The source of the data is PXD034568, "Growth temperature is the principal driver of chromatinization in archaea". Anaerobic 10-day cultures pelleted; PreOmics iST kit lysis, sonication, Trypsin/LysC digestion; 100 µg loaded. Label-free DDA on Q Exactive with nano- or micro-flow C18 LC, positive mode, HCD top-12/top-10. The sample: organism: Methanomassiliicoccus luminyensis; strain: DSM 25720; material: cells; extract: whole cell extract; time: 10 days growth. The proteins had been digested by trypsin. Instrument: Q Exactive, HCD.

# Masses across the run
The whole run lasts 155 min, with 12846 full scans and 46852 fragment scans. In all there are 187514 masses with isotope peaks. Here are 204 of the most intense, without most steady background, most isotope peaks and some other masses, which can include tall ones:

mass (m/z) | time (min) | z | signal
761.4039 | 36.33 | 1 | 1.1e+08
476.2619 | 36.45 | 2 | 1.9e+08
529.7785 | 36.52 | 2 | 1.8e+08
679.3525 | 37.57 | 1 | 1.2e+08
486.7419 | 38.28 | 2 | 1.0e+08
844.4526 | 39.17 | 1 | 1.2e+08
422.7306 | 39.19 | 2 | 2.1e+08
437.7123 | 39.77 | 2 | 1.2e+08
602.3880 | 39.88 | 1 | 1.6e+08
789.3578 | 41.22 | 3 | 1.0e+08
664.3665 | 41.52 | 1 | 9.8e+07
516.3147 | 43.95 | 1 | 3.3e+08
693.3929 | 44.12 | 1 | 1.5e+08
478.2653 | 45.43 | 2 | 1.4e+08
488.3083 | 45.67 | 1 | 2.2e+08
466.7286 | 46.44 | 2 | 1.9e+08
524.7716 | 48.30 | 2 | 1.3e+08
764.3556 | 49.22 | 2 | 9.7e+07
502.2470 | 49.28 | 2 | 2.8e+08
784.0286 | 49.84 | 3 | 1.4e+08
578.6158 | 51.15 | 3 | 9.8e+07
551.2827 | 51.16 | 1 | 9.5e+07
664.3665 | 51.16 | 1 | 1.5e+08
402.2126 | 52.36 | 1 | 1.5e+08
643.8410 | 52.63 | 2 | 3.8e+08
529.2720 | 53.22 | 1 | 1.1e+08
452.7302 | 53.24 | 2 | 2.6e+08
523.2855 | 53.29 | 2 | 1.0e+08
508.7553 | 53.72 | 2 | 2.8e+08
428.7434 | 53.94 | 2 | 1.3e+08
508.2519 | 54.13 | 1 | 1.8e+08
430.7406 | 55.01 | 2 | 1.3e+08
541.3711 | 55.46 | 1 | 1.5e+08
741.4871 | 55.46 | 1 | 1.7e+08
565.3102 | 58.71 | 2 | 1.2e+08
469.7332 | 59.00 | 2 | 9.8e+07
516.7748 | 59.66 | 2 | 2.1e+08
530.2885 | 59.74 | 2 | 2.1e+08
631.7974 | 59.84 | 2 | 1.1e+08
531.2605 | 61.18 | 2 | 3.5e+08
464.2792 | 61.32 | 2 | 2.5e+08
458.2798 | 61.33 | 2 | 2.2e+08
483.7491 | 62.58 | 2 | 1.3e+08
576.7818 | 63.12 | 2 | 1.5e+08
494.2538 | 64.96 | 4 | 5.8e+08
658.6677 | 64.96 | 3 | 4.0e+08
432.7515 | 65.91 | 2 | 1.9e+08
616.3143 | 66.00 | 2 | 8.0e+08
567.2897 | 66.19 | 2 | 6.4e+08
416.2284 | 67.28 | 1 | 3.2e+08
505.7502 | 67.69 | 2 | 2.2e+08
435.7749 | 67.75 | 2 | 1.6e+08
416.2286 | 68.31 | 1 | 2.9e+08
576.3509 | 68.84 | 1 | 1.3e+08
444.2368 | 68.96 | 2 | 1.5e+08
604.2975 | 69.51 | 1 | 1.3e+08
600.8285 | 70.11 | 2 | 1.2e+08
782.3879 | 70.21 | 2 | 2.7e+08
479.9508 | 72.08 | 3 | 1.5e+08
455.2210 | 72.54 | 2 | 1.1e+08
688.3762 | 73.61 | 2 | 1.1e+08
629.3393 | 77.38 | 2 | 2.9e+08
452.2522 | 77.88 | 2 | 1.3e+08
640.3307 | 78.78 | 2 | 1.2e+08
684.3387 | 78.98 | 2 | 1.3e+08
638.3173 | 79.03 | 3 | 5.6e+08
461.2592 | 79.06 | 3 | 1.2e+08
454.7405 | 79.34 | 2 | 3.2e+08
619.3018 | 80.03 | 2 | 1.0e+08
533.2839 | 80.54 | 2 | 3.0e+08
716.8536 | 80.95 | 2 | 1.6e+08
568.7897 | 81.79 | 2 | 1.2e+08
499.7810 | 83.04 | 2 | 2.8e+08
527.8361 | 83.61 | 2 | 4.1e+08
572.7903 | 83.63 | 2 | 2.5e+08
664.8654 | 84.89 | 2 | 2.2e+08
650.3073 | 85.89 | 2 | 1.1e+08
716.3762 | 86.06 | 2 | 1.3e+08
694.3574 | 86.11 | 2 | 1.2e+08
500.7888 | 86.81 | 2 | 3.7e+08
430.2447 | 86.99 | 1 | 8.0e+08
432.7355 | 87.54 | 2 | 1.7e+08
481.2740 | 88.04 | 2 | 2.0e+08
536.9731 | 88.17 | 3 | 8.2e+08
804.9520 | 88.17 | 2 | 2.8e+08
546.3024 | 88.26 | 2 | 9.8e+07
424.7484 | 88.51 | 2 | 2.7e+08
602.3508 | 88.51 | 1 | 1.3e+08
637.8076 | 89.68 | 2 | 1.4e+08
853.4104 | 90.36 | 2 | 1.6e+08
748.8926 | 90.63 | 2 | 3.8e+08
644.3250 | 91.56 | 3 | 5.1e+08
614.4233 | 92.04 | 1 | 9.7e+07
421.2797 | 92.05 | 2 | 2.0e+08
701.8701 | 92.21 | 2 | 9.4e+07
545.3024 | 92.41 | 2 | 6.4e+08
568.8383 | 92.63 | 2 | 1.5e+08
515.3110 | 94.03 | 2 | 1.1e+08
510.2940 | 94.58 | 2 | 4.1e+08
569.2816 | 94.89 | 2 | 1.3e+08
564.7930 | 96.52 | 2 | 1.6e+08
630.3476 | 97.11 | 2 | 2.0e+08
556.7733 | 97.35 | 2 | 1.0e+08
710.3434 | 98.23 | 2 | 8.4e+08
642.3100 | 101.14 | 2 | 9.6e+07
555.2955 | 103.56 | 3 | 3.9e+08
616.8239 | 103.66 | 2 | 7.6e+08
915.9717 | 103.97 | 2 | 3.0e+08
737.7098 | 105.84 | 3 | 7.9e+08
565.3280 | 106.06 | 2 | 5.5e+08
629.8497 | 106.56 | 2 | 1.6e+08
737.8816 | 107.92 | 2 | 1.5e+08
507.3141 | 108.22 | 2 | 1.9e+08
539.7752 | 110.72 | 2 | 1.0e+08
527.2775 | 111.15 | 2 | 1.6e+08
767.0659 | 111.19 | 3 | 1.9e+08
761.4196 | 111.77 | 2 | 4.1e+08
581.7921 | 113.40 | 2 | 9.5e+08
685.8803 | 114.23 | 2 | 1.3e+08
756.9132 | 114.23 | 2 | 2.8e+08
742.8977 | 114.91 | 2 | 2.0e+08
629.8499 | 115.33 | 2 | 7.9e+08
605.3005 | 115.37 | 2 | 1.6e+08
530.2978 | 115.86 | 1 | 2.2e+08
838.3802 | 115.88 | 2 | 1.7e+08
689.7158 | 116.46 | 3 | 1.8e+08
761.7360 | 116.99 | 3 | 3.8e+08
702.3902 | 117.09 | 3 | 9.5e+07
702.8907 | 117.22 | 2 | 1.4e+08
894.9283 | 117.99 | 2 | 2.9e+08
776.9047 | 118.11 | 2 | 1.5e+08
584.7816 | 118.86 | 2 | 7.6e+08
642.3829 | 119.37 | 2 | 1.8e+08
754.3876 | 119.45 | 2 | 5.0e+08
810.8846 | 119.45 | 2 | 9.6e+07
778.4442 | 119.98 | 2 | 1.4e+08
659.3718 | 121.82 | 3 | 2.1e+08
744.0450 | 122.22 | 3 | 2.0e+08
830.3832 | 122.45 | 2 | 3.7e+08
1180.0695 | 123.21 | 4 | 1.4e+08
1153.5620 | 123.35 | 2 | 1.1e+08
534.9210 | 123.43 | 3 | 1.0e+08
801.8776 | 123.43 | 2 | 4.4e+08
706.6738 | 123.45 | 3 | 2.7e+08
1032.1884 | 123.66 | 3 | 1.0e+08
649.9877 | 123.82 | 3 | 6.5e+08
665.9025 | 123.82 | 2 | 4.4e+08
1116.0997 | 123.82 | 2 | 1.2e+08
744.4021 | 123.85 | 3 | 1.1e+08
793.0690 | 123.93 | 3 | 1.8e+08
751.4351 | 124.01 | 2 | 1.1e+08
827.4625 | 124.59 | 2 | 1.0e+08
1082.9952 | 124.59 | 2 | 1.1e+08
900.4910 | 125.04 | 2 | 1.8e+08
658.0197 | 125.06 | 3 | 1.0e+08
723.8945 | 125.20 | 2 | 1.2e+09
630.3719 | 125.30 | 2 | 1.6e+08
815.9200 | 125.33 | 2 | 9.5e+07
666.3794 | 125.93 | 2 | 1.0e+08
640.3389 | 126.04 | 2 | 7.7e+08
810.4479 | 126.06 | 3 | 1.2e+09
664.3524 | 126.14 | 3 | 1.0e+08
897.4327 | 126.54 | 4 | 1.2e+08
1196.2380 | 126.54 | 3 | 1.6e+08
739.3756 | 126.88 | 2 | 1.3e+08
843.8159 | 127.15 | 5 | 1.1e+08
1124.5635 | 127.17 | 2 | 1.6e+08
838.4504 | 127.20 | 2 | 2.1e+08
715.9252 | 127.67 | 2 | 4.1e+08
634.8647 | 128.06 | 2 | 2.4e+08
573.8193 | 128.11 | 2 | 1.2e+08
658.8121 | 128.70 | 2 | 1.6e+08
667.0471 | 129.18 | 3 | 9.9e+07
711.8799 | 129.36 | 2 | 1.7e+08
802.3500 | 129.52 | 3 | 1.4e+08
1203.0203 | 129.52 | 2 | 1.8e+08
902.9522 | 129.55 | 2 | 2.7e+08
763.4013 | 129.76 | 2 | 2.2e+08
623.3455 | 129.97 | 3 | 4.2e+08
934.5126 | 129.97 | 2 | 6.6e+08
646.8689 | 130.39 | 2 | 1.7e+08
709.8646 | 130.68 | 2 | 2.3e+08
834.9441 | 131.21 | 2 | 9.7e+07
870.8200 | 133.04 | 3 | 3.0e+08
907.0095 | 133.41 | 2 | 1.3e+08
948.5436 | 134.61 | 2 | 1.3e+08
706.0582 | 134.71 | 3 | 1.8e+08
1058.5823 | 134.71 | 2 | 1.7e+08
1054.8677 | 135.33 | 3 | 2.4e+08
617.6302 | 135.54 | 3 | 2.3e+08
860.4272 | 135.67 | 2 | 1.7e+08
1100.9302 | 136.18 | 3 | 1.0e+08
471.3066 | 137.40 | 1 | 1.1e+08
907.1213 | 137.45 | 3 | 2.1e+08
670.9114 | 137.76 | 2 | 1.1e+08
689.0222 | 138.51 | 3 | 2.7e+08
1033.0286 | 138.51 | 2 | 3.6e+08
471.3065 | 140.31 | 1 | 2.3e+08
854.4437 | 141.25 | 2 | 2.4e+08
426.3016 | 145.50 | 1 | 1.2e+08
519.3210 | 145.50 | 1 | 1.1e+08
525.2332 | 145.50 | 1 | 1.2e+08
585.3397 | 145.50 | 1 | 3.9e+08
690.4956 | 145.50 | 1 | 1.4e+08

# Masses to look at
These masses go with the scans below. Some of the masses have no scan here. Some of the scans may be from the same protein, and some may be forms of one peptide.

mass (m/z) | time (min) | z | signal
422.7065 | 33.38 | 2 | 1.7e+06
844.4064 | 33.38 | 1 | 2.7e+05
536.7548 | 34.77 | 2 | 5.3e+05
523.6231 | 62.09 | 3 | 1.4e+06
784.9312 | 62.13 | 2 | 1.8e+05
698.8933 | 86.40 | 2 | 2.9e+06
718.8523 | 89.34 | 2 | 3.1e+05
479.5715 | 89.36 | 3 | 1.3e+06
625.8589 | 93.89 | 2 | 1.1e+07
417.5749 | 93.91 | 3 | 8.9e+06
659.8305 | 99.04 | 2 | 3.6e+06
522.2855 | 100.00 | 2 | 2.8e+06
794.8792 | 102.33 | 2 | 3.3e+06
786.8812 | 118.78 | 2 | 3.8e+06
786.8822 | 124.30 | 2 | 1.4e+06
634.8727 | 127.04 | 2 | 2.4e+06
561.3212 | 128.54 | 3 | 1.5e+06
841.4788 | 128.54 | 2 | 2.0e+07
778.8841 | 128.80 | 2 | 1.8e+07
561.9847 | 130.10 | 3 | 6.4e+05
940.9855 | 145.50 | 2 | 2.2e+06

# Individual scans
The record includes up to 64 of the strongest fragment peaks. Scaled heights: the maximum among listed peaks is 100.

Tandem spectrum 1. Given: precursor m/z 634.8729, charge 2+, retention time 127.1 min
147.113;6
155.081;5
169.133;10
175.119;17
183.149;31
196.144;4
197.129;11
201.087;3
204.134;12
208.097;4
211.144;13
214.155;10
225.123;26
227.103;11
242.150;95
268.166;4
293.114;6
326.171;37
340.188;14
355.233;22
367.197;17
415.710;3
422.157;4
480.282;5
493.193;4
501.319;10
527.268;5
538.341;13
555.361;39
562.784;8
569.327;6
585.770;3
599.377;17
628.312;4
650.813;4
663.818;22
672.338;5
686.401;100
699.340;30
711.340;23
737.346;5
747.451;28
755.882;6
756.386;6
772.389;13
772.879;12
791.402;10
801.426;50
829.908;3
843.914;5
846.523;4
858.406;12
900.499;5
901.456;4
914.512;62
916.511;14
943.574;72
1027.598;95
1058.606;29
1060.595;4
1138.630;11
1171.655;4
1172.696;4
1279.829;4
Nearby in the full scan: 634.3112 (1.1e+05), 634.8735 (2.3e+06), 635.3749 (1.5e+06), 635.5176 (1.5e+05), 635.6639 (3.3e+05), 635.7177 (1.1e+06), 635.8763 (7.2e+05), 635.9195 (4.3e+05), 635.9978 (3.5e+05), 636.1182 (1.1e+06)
Proposed peptide: IQILDMPGLIR, confident
Annotated peaks: 155.081 (internal PG), 175.119 (y1), 214.155 (a2), 225.123 (b2-NH3), 242.150 (b2), 268.166 (internal PGL), 355.233 (b3), 555.361 (y5), 569.327 (y10-H2O++), 686.401 (y6), 801.426 (y7), 914.512 (y8), 1027.598 (y9), 1138.630 (y10-NH3)

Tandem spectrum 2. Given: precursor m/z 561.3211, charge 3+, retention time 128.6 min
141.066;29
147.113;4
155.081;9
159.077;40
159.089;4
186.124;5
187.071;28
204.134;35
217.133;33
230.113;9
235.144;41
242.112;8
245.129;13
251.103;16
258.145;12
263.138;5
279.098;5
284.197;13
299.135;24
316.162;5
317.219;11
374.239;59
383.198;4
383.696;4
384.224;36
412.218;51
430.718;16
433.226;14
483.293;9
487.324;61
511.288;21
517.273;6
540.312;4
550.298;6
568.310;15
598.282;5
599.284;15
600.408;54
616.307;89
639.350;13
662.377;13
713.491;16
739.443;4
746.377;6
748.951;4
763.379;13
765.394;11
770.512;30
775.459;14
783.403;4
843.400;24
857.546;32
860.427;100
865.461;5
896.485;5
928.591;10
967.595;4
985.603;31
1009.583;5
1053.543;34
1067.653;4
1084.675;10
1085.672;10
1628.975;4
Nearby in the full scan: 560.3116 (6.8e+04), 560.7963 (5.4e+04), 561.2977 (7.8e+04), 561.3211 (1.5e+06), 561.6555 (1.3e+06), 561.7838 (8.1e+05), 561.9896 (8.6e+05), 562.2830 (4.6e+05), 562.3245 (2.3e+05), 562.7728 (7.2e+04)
Proposed peptide: GEPGSGIVGASGLLLGLGK, confident
Annotated peaks: 147.113 (y1), 159.077 (a2), 186.124 (y2-H2O), 187.071 (b2), 204.134 (y2), 242.112 (internal PGS), 258.145 (internal SGI), 284.197 (internal GLL), 299.135 (internal PGSG), 317.219 (y3), 374.239 (y4), 412.218 (internal PGSGI), 487.324 (y5), 511.288 (internal PGSGIV), 598.282 (b7), 600.408 (y6), 713.491 (y7), 739.443 (y17-H2O++), 770.512 (y8), 857.546 (y9), 928.591 (y10), 967.595 (y11-H2O), 985.603 (y11), 1067.653 (y12-NH3), 1084.675 (y12), 1085.672 (y12 iso1)

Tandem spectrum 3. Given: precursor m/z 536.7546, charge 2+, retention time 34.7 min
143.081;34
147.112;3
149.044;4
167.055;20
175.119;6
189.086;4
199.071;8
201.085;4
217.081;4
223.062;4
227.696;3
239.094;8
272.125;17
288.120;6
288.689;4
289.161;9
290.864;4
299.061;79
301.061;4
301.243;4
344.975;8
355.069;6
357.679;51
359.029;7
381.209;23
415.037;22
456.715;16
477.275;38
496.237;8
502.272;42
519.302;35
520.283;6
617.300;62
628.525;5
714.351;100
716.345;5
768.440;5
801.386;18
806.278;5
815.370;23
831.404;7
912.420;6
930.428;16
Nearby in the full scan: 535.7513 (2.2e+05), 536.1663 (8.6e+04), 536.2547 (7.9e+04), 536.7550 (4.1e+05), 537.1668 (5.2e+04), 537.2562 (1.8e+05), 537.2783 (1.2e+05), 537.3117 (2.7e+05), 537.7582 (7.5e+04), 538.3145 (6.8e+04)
Proposed peptide: AAESPN(+0.98)NVGGR, confident
Annotated peaks: 143.081 (b2), 175.119 (y1), 189.086 (internal ES-CO), 199.071 (internal ES-H2O), 201.085 (internal AE), 217.081 (internal ES), 272.125 (b3), 288.120 (internal AES), 289.161 (y3), 357.679 (y7++), 456.715 (y9-H2O++), 502.272 (y5), 617.300 (y6), 714.351 (y7), 801.386 (y8), 912.420 (y9-H2O), 930.428 (y9)

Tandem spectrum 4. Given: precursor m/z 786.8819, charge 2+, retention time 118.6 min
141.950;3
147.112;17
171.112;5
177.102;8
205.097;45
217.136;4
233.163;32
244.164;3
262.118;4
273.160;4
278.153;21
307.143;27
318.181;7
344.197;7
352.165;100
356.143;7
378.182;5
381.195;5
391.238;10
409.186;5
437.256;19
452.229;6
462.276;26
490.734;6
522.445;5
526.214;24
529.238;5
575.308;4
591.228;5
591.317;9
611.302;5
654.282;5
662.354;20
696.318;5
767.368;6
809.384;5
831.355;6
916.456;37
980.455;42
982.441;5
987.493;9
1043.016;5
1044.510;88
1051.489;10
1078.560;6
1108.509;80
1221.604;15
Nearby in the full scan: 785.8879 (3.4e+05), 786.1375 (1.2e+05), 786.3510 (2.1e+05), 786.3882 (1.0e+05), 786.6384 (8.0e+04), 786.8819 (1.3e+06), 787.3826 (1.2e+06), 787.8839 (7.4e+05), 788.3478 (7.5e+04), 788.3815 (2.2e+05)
Proposed peptide: FGFIGAGNM(+15.99)AEALMK, confident
Annotated peaks: 147.112 (y1), 171.112 (internal IG), 177.102 (a2), 205.097 (b2), 278.153 (y2), 318.181 (internal GFI), 352.165 (b3), 391.238 (y3), 462.276 (y4), 490.734 (y9++), 591.317 (y5), 611.302 (y12++), 662.354 (y6), 809.384 (y7), 916.456 (y9-CH4SO), 980.455 (y9), 982.441 (b10), 987.493 (y10-CH4SO), 1044.510 (y11-CH4SO), 1051.489 (y10), 1108.509 (y11), 1221.604 (y12)

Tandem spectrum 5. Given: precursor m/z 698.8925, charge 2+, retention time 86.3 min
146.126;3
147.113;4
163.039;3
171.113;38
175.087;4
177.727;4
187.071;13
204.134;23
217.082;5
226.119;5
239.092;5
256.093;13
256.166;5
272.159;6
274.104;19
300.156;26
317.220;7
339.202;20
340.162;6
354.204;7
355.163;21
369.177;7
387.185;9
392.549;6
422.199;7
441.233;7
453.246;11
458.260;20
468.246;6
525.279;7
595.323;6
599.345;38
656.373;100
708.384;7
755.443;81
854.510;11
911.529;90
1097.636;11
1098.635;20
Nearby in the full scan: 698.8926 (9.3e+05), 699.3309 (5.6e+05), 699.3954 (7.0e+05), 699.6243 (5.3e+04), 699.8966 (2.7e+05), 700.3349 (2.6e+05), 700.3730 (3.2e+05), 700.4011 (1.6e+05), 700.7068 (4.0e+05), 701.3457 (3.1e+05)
Proposed peptide: IGESVGVVGPNAIGK, confident
Annotated peaks: 147.113 (y1), 171.113 (b2), 187.071 (internal GE), 204.134 (y2), 217.082 (internal ES), 256.093 (internal GES-H2O), 256.166 (internal VGV), 272.159 (a3), 274.104 (internal GES), 300.156 (b3), 317.220 (y3), 340.162 (internal GPNA), 369.177 (b4-H2O), 387.185 (b4), 453.246 (internal PNAIG), 468.246 (b5-H2O), 599.345 (y6), 656.373 (y7), 755.443 (y8), 854.510 (y9), 911.529 (y10), 1097.636 (y12)

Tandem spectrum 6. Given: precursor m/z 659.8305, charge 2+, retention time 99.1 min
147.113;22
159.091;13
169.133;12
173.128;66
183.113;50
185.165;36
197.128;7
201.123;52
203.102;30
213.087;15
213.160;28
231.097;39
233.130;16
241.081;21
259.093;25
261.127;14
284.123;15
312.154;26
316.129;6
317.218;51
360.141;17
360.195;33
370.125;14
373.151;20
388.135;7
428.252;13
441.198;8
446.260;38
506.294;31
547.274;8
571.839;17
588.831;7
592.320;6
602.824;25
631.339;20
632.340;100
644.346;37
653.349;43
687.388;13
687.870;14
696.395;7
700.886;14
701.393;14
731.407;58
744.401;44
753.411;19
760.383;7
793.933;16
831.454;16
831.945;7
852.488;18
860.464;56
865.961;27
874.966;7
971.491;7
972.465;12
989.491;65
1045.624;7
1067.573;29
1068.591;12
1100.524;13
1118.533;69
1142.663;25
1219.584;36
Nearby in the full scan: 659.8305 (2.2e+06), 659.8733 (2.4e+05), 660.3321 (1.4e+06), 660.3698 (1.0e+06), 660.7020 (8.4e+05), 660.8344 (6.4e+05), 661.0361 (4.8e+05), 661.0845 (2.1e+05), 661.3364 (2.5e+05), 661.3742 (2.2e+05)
Proposed peptide: VTEEEVWEGIK, confident
Annotated peaks: 147.113 (y1), 159.091 (immonium W), 173.128 (a2), 183.113 (b2-H2O), 201.123 (b2), 203.102 (internal TE-CO), 213.087 (internal TE-H2O), 231.097 (internal TE), 241.081 (internal EE-H2O), 259.093 (internal EE), 312.154 (b3-H2O), 316.129 (internal WE), 317.218 (y3), 360.141 (internal TEE), 370.125 (internal EEE-H2O), 373.151 (internal WEG), 388.135 (internal EEE), 428.252 (y4-H2O), 441.198 (b4-H2O), 446.260 (y4), 632.340 (y5), 731.407 (y6), 971.491 (y8-H2O), 972.465 (y8-NH3), 989.491 (y8), 1100.524 (y9-H2O), 1118.533 (y9), 1219.584 (y10)

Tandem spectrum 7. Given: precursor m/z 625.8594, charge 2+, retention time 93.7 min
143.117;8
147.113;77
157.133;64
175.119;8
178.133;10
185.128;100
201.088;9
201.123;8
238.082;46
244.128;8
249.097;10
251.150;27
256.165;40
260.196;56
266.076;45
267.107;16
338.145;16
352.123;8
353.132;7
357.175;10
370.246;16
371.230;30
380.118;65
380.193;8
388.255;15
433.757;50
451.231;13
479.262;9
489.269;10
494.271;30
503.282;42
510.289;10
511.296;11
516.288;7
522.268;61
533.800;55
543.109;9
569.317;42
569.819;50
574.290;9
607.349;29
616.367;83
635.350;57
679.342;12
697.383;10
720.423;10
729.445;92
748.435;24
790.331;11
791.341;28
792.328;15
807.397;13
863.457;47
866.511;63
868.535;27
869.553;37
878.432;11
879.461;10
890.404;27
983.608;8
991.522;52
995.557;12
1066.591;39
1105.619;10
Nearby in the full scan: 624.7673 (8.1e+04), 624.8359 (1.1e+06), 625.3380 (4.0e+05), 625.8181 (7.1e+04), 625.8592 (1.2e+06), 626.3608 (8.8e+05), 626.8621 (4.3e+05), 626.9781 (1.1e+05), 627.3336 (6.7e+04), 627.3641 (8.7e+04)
Proposed peptide: LAAEHLLDQLK, confident
Annotated peaks: 147.113 (y1), 157.133 (a2), 185.128 (b2), 201.088 (internal AE), 249.097 (internal EH-H2O), 251.150 (internal HL), 256.165 (b3), 260.196 (y2), 267.107 (internal EH), 338.145 (internal AEH), 357.175 (internal LDQ), 370.246 (y3-H2O), 371.230 (y3-NH3), 380.193 (internal EHL), 388.255 (y3), 433.757 (y7++), 451.231 (internal AEHL), 479.262 (internal HLLD), 489.269 (y8-H2O++), 494.271 (a5), 503.282 (y4), 522.268 (b5), 533.800 (y9++), 569.317 (y10++), 569.819 (y10++ iso1), 616.367 (y5), 635.350 (b6), 729.445 (y6), 748.435 (b7), 863.457 (b8), 866.511 (y7), 991.522 (b9), 995.557 (y8), 1066.591 (y9)

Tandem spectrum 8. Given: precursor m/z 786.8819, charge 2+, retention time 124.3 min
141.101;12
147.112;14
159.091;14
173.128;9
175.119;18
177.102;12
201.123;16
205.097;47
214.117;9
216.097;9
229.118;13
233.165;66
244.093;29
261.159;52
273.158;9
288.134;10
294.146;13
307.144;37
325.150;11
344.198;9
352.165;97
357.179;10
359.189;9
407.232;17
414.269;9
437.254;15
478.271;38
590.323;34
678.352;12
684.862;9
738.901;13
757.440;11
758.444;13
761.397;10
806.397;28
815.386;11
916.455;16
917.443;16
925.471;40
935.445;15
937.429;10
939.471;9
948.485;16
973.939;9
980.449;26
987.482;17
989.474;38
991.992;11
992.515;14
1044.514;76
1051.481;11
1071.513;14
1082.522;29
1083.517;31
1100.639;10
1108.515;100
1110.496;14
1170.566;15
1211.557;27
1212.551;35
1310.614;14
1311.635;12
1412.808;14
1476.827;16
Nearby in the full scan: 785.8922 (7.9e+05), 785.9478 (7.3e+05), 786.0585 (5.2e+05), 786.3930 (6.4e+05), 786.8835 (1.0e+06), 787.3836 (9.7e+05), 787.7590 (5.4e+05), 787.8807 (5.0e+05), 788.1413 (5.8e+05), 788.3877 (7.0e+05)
Same precursor as scan 4, but 6 min later. A modification may sit on another residue here, which would move the fragments between the two sites. The peaks in common include scan 4's b2, b3, y1, y9, y10 and y11.
Proposed peptide: FGFIGAGNMAEALM(+15.99)K, confident
Annotated peaks: 147.112 (y1), 177.102 (a2), 205.097 (b2), 294.146 (y2), 352.165 (b3), 407.232 (y3), 414.269 (y4-CH4SO), 478.271 (y4), 678.352 (y6), 916.455 (y9-CH4SO), 980.449 (y9), 1044.514 (y11-CH4SO), 1051.481 (y10), 1108.515 (y11)

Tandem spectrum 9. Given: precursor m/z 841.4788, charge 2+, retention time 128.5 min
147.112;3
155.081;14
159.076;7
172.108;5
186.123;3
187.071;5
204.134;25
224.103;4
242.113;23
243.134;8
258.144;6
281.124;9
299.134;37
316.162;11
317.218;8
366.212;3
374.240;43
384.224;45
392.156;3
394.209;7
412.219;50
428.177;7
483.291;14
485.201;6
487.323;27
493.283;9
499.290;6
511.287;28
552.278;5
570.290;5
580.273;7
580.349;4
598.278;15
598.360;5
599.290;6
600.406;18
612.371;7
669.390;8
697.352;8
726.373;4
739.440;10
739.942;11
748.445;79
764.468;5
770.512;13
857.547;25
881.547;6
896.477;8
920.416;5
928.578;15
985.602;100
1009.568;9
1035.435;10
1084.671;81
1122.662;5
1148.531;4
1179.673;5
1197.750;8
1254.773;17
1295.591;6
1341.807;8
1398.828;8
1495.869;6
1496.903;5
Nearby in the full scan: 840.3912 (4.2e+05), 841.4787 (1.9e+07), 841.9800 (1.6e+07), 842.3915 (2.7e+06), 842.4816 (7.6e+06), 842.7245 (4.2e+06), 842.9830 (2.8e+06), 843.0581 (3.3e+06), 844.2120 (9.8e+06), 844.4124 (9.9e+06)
Same neutral mass as scan 2, at another charge and at about the same time. Shared peaks include scan 2's y4, y5, y6, y8, y9, y10, y11 and y12.
Proposed peptide: GEPGSGIVGASGLLLGLGK, confident
Annotated peaks: 147.112 (y1), 155.081 (internal PG), 159.076 (a2), 186.123 (y2-H2O), 187.071 (b2), 204.134 (y2), 224.103 (internal PGS-H2O), 242.113 (internal PGS), 258.144 (internal SGI), 299.134 (internal PGSG), 317.218 (y3), 374.240 (y4), 412.219 (internal PGSGI), 428.177 (b5), 485.201 (b6), 487.323 (y5), 511.287 (internal PGSGIV), 570.290 (a7), 580.273 (b7-H2O), 598.278 (b7), 600.406 (y6), 697.352 (b8), 739.440 (y17-H2O++), 739.942 (y17-H2O++ iso1), 748.445 (y17++), 770.512 (y8), 857.547 (y9), 928.578 (y10), 985.602 (y11), 1084.671 (y12), 1197.750 (y13), 1254.773 (y14), 1341.807 (y15), 1398.828 (y16), 1495.869 (y17)

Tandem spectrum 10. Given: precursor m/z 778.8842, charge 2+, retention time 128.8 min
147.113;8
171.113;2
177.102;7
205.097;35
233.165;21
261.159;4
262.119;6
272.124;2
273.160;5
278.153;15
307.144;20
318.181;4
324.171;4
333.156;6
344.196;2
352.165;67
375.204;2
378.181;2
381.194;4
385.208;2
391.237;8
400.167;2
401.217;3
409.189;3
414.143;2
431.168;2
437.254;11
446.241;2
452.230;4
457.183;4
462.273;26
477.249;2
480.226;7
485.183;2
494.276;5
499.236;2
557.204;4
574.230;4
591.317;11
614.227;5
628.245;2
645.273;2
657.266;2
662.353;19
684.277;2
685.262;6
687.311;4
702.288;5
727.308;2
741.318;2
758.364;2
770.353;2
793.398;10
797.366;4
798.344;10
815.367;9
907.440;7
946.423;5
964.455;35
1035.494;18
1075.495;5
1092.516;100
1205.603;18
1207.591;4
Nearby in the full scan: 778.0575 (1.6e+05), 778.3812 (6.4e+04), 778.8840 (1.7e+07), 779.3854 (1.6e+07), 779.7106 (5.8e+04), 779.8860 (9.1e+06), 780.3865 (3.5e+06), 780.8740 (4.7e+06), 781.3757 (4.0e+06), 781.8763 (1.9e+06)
Relative to scan 4, this peptide measures about 16.00 Da lighter. The peaks in common include that scan's b2, b3, y1, y2, y3, y4, y5 and y6. Moved by the same mass: scan 4's y7 to 793.398, y9 to 964.455, y10 to 1035.494, y11 to 1092.516, y12 to 1205.603.
Proposed peptide: FGFIGAGNMAEALMK, confident
Annotated peaks: 147.113 (y1), 171.113 (internal IG), 177.102 (a2), 205.097 (b2), 233.165 (internal FI-CO), 261.159 (internal FI), 272.124 (internal AEA), 278.153 (y2), 318.181 (internal GFI), 324.171 (a3), 352.165 (b3), 375.204 (internal GFIG), 385.208 (internal AEAL), 391.237 (y3), 462.273 (y4), 591.317 (y5), 662.353 (y6), 793.398 (y7), 907.440 (y8), 964.455 (y9), 1035.494 (y10), 1075.495 (y11-NH3), 1092.516 (y11), 1205.603 (y12)

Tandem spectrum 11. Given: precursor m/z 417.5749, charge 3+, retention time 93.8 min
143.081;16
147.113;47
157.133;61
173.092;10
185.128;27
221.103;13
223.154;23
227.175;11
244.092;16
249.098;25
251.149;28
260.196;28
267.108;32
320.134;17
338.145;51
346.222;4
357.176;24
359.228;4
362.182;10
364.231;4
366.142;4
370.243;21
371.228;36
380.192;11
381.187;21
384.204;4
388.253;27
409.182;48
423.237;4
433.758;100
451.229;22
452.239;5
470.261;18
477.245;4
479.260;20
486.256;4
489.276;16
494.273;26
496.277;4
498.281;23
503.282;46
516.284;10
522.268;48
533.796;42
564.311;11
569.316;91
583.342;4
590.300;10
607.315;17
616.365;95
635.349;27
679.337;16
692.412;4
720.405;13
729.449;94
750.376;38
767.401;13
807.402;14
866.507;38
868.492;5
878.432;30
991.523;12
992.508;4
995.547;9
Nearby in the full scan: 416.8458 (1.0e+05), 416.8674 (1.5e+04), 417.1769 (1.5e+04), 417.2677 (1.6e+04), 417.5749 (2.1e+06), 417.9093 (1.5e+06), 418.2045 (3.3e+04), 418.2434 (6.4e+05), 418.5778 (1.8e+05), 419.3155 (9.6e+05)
The same neutral mass as scan 7, in a different charge state and at about the same time. Shared peaks include scan 7's y4, y5, y6, y7, y7++, y8, y9++ and y10++.
Proposed peptide: LAAEHLLDQLK, confident
Annotated peaks: 143.081 (internal AA), 147.113 (y1), 157.133 (a2), 185.128 (b2), 223.154 (internal HL-CO), 227.175 (internal LL), 244.092 (internal DQ), 249.098 (internal EH-H2O), 251.149 (internal HL), 260.196 (y2), 267.108 (internal EH), 320.134 (internal AEH-H2O), 338.145 (internal AEH), 357.176 (internal LDQ), 362.182 (internal EHL-H2O), 364.231 (internal HLL), 370.243 (y3-H2O), 371.228 (y3-NH3), 380.192 (internal EHL), 388.253 (y3), 409.182 (internal AAEH), 433.758 (y7++), 451.229 (internal AEHL), 470.261 (internal LLDQ), 479.260 (internal HLLD), 486.256 (y4-NH3), 489.276 (y8-H2O++), 494.273 (a5), 498.281 (y8++), 503.282 (y4), 522.268 (b5), 533.796 (y9++), 569.316 (y10++), 616.365 (y5), 635.349 (b6), 729.449 (y6), 866.507 (y7), 991.523 (b9), 995.547 (y8)

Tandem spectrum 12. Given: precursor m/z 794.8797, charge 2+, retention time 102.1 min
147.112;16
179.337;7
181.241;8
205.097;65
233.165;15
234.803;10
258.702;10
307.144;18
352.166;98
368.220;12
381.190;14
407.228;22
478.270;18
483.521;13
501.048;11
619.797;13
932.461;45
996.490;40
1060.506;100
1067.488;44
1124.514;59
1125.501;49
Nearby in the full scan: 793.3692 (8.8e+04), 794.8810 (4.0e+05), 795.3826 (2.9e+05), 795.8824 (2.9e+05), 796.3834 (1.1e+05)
Against scan 4, the neutral mass is about 16.00 Da heavier. Shared peaks include that scan's b2, b3 and y1. Moved by the same mass: scan 4's y3 to 407.228, y4 to 478.270, y10 to 1067.488, y11 to 1124.514.
Proposed peptide: FGFIGAGNM(+15.99)AEALM(+15.99)K, confident
Annotated peaks: 147.112 (y1), 205.097 (b2), 352.166 (b3), 407.228 (y3), 478.270 (y4), 1060.506 (y11-CH4SO), 1067.488 (y10), 1124.514 (y11)

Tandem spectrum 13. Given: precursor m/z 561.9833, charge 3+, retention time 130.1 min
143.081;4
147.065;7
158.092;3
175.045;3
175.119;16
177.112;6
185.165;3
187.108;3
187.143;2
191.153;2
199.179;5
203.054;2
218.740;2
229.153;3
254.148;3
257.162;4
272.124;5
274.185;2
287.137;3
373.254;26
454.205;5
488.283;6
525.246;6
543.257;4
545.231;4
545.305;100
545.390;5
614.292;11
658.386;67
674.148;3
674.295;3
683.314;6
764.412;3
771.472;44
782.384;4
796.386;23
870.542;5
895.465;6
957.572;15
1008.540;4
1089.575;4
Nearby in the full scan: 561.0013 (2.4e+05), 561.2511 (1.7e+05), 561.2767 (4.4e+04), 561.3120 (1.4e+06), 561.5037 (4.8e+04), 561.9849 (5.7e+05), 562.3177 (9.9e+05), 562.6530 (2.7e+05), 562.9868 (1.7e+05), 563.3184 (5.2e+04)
Proposed peptide: GAGGTAQALSVLIGDVVR, likely; else AAGGTGQALSVLIGDVVR, unlikely
More than one sequence is compatible with the scan.
Annotated peaks, assuming the first: 158.092 (a3), 175.119 (y1), 187.108 (internal SV), 257.162 (y2-NH3), 272.124 (internal GDV), 274.185 (y2), 287.137 (internal AGGT), 373.254 (y3), 488.283 (y4), 525.246 (b7-H2O), 543.257 (b7), 545.305 (y5), 614.292 (b8), 658.386 (y6), 771.472 (y7), 796.386 (b10-H2O), 870.542 (y8), 895.465 (b11-H2O), 957.572 (y9), 1008.540 (b12-H2O)

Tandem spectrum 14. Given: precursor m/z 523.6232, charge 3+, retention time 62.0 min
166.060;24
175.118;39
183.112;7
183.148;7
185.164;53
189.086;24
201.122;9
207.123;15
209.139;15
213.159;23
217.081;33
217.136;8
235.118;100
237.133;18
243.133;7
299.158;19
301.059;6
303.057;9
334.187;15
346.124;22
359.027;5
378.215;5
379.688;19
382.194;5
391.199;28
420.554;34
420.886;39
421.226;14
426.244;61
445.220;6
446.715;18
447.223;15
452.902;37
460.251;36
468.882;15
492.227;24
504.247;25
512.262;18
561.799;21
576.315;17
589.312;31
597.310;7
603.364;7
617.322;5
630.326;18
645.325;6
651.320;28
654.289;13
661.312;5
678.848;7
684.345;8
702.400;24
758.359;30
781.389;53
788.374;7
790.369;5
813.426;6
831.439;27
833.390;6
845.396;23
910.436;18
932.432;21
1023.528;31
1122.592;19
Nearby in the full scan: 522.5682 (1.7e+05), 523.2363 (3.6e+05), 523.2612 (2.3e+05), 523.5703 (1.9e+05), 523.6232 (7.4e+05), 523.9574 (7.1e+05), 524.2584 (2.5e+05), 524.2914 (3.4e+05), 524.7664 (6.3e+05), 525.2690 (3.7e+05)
Proposed peptide: IVPHVIEPSHGLDR, confident
Annotated peaks: 175.118 (y1), 185.164 (a2), 213.159 (b2), 299.158 (y5++), 334.187 (internal VPH), 382.194 (y7-H2O++), 391.199 (y7++), 420.554 (y11+++), 420.886 (y11+++ iso1), 446.715 (y8-H2O++), 452.902 (y12+++), 460.251 (y4), 512.262 (y9++), 561.799 (y10++), 576.315 (internal PHVIE), 597.310 (y5), 630.326 (y11++), 678.848 (y12++), 684.345 (y6), 781.389 (y7), 910.436 (y8), 1023.528 (y9), 1122.592 (y10)

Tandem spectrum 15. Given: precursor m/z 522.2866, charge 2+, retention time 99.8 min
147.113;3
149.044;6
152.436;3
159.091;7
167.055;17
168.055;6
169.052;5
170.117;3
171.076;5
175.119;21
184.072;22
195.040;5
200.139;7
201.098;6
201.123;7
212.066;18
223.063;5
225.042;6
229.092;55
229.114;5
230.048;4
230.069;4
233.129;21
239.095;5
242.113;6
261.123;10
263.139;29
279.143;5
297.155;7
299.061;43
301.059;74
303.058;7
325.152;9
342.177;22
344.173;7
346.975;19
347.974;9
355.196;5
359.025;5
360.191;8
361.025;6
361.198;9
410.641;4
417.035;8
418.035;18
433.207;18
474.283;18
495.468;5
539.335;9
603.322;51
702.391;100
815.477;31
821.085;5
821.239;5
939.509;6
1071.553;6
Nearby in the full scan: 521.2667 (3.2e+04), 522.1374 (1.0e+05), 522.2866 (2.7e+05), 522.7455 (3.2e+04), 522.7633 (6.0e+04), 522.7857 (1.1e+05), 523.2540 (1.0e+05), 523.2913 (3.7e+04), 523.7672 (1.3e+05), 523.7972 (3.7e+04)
Proposed peptide: NNIVEIWR, confident
Annotated peaks: 159.091 (immonium W), 175.119 (y1), 201.098 (a2), 212.066 (b2-NH3), 229.092 (b2), 325.152 (b3-NH3), 342.177 (b3), 344.173 (y2-NH3), 361.198 (y2), 474.283 (y3), 603.322 (y4), 702.391 (y5), 815.477 (y6)

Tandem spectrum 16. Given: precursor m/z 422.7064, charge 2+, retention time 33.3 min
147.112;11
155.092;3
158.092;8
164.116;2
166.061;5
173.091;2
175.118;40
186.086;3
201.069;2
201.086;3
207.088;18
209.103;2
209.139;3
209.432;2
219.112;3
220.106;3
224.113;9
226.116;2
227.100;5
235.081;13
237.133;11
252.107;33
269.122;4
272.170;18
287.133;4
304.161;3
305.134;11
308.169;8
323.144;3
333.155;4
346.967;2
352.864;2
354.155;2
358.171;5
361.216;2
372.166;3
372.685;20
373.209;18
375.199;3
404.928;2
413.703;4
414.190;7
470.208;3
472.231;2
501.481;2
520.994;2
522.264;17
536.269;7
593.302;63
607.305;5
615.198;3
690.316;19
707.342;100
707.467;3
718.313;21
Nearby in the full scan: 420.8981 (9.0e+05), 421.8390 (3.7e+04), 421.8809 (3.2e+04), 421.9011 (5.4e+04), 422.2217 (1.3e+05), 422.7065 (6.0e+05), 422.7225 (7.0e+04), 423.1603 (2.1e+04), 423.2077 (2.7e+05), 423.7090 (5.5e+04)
Proposed peptide: HNAFAER, confident
Annotated peaks: 158.092 (y1-NH3), 173.091 (internal AE-CO), 175.118 (y1), 186.086 (internal NA), 201.086 (internal AE), 219.112 (internal AF), 224.113 (a2), 227.100 (b4-NH3++), 235.081 (b2-NH3), 252.107 (b2), 287.133 (y2-NH3), 304.161 (y2), 305.134 (b3-H2O), 323.144 (b3), 333.155 (internal NAF), 358.171 (y3-NH3), 375.199 (y3), 413.703 (parent-H2O++), 414.190 (parent-NH3++), 470.208 (b4), 522.264 (y4), 593.302 (y5), 690.316 (y6-NH3), 707.342 (y6)

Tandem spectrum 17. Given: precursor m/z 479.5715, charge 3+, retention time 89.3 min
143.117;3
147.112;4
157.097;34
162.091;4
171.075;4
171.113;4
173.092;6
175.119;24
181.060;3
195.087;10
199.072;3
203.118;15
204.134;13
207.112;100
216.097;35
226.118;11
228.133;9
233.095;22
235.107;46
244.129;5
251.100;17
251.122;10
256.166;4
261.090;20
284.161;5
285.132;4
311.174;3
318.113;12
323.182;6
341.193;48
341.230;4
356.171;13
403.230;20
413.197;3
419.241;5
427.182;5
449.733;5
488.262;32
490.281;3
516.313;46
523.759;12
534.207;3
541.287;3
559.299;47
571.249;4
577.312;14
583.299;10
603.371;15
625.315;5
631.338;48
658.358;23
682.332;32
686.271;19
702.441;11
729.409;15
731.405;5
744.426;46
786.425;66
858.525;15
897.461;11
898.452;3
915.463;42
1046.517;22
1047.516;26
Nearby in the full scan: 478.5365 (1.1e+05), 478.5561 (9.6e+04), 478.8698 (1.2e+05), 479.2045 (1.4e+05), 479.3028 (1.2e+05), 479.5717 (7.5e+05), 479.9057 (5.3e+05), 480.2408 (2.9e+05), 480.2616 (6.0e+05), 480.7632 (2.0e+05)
Proposed peptide: GVSFMEGAIGFHGK, confident
Annotated peaks: 147.112 (y1), 157.097 (b2), 204.134 (y2), 226.118 (b3-H2O), 244.129 (b3), 318.113 (internal MEG), 323.182 (y3-H2O), 341.193 (y3), 488.262 (y4), 523.759 (y10++), 729.409 (y7), 786.425 (y8), 897.461 (y9-H2O), 898.452 (y9-NH3), 915.463 (y9), 1046.517 (y10), 1047.516 (y10 iso1)

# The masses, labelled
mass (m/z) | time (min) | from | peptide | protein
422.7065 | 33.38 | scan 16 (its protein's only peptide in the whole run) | HNAFAER | mptA (rests on one peptide)
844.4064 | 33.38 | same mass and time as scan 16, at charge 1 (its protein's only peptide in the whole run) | HNAFAER | mptA (rests on one peptide)
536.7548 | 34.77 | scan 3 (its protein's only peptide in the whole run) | AAESPN(+0.98)NVGGR | rpl4lp (rests on one peptide)
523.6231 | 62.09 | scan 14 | IVPHVIEPSHGLDR | glycine--tRNA ligase (M9SBZ9)
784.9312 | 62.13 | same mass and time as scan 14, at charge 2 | IVPHVIEPSHGLDR | glycine--tRNA ligase (M9SBZ9)
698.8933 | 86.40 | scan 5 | IGESVGVVGPNAIGK | ATPase RIL (R9T943)
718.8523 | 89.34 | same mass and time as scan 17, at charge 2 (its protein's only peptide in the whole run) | GVSFMEGAIGFHGK | Transketolase, N-terminal section (U5Q217) (rests on one peptide)
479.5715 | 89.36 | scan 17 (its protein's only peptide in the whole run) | GVSFMEGAIGFHGK | Transketolase, N-terminal section (U5Q217) (rests on one peptide)
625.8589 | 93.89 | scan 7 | LAAEHLLDQLK | Proteasome assembly chaperone family protein (R9T5S9)
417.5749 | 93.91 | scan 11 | LAAEHLLDQLK | Proteasome assembly chaperone family protein (R9T5S9)
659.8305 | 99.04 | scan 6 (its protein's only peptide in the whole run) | VTEEEVWEGIK | [methylamine--corrinoid protein] Co-methyltransferase (M9SIE1) (rests on one peptide)
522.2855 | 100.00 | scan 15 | NNIVEIWR | glycine--tRNA ligase (M9SBZ9)
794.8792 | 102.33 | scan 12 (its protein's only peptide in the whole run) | FGFIGAGNM(+15.99)AEALM(+15.99)K | proC (rests on one peptide)
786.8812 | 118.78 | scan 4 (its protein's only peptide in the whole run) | FGFIGAGNM(+15.99)AEALMK | proC (rests on one peptide)
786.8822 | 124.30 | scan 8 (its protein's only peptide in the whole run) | FGFIGAGNMAEALM(+15.99)K | proC (rests on one peptide)
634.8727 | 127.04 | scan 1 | IQILDMPGLIR | Small GTP-binding protein domain protein (R9T7Q7)
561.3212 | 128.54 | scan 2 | GEPGSGIVGASGLLLGLGK | Proteasome assembly chaperone family protein (R9T5S9)
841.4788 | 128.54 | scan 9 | GEPGSGIVGASGLLLGLGK | Proteasome assembly chaperone family protein (R9T5S9)
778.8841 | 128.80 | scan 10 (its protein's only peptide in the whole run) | FGFIGAGNMAEALMK | proC (rests on one peptide)
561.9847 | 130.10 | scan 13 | GAGGTAQALSVLIGDVVR (uncertain) | -
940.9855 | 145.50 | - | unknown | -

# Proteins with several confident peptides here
- Scans 2, 7, 9 and 11: 2 peptides of Proteasome assembly chaperone family protein (MMINT_05630, R9T5S9, Methanomassiliicoccus intestinalis). These scans cover residues 32-42 and 160-178 of its 255 residues.
- Scans 14 and 15: 2 peptides of glycine--tRNA ligase (MMALV_10920, M9SBZ9, Methanomethylophilus alvi). These scans cover residues 43-50 and 421-434 of its 568 residues.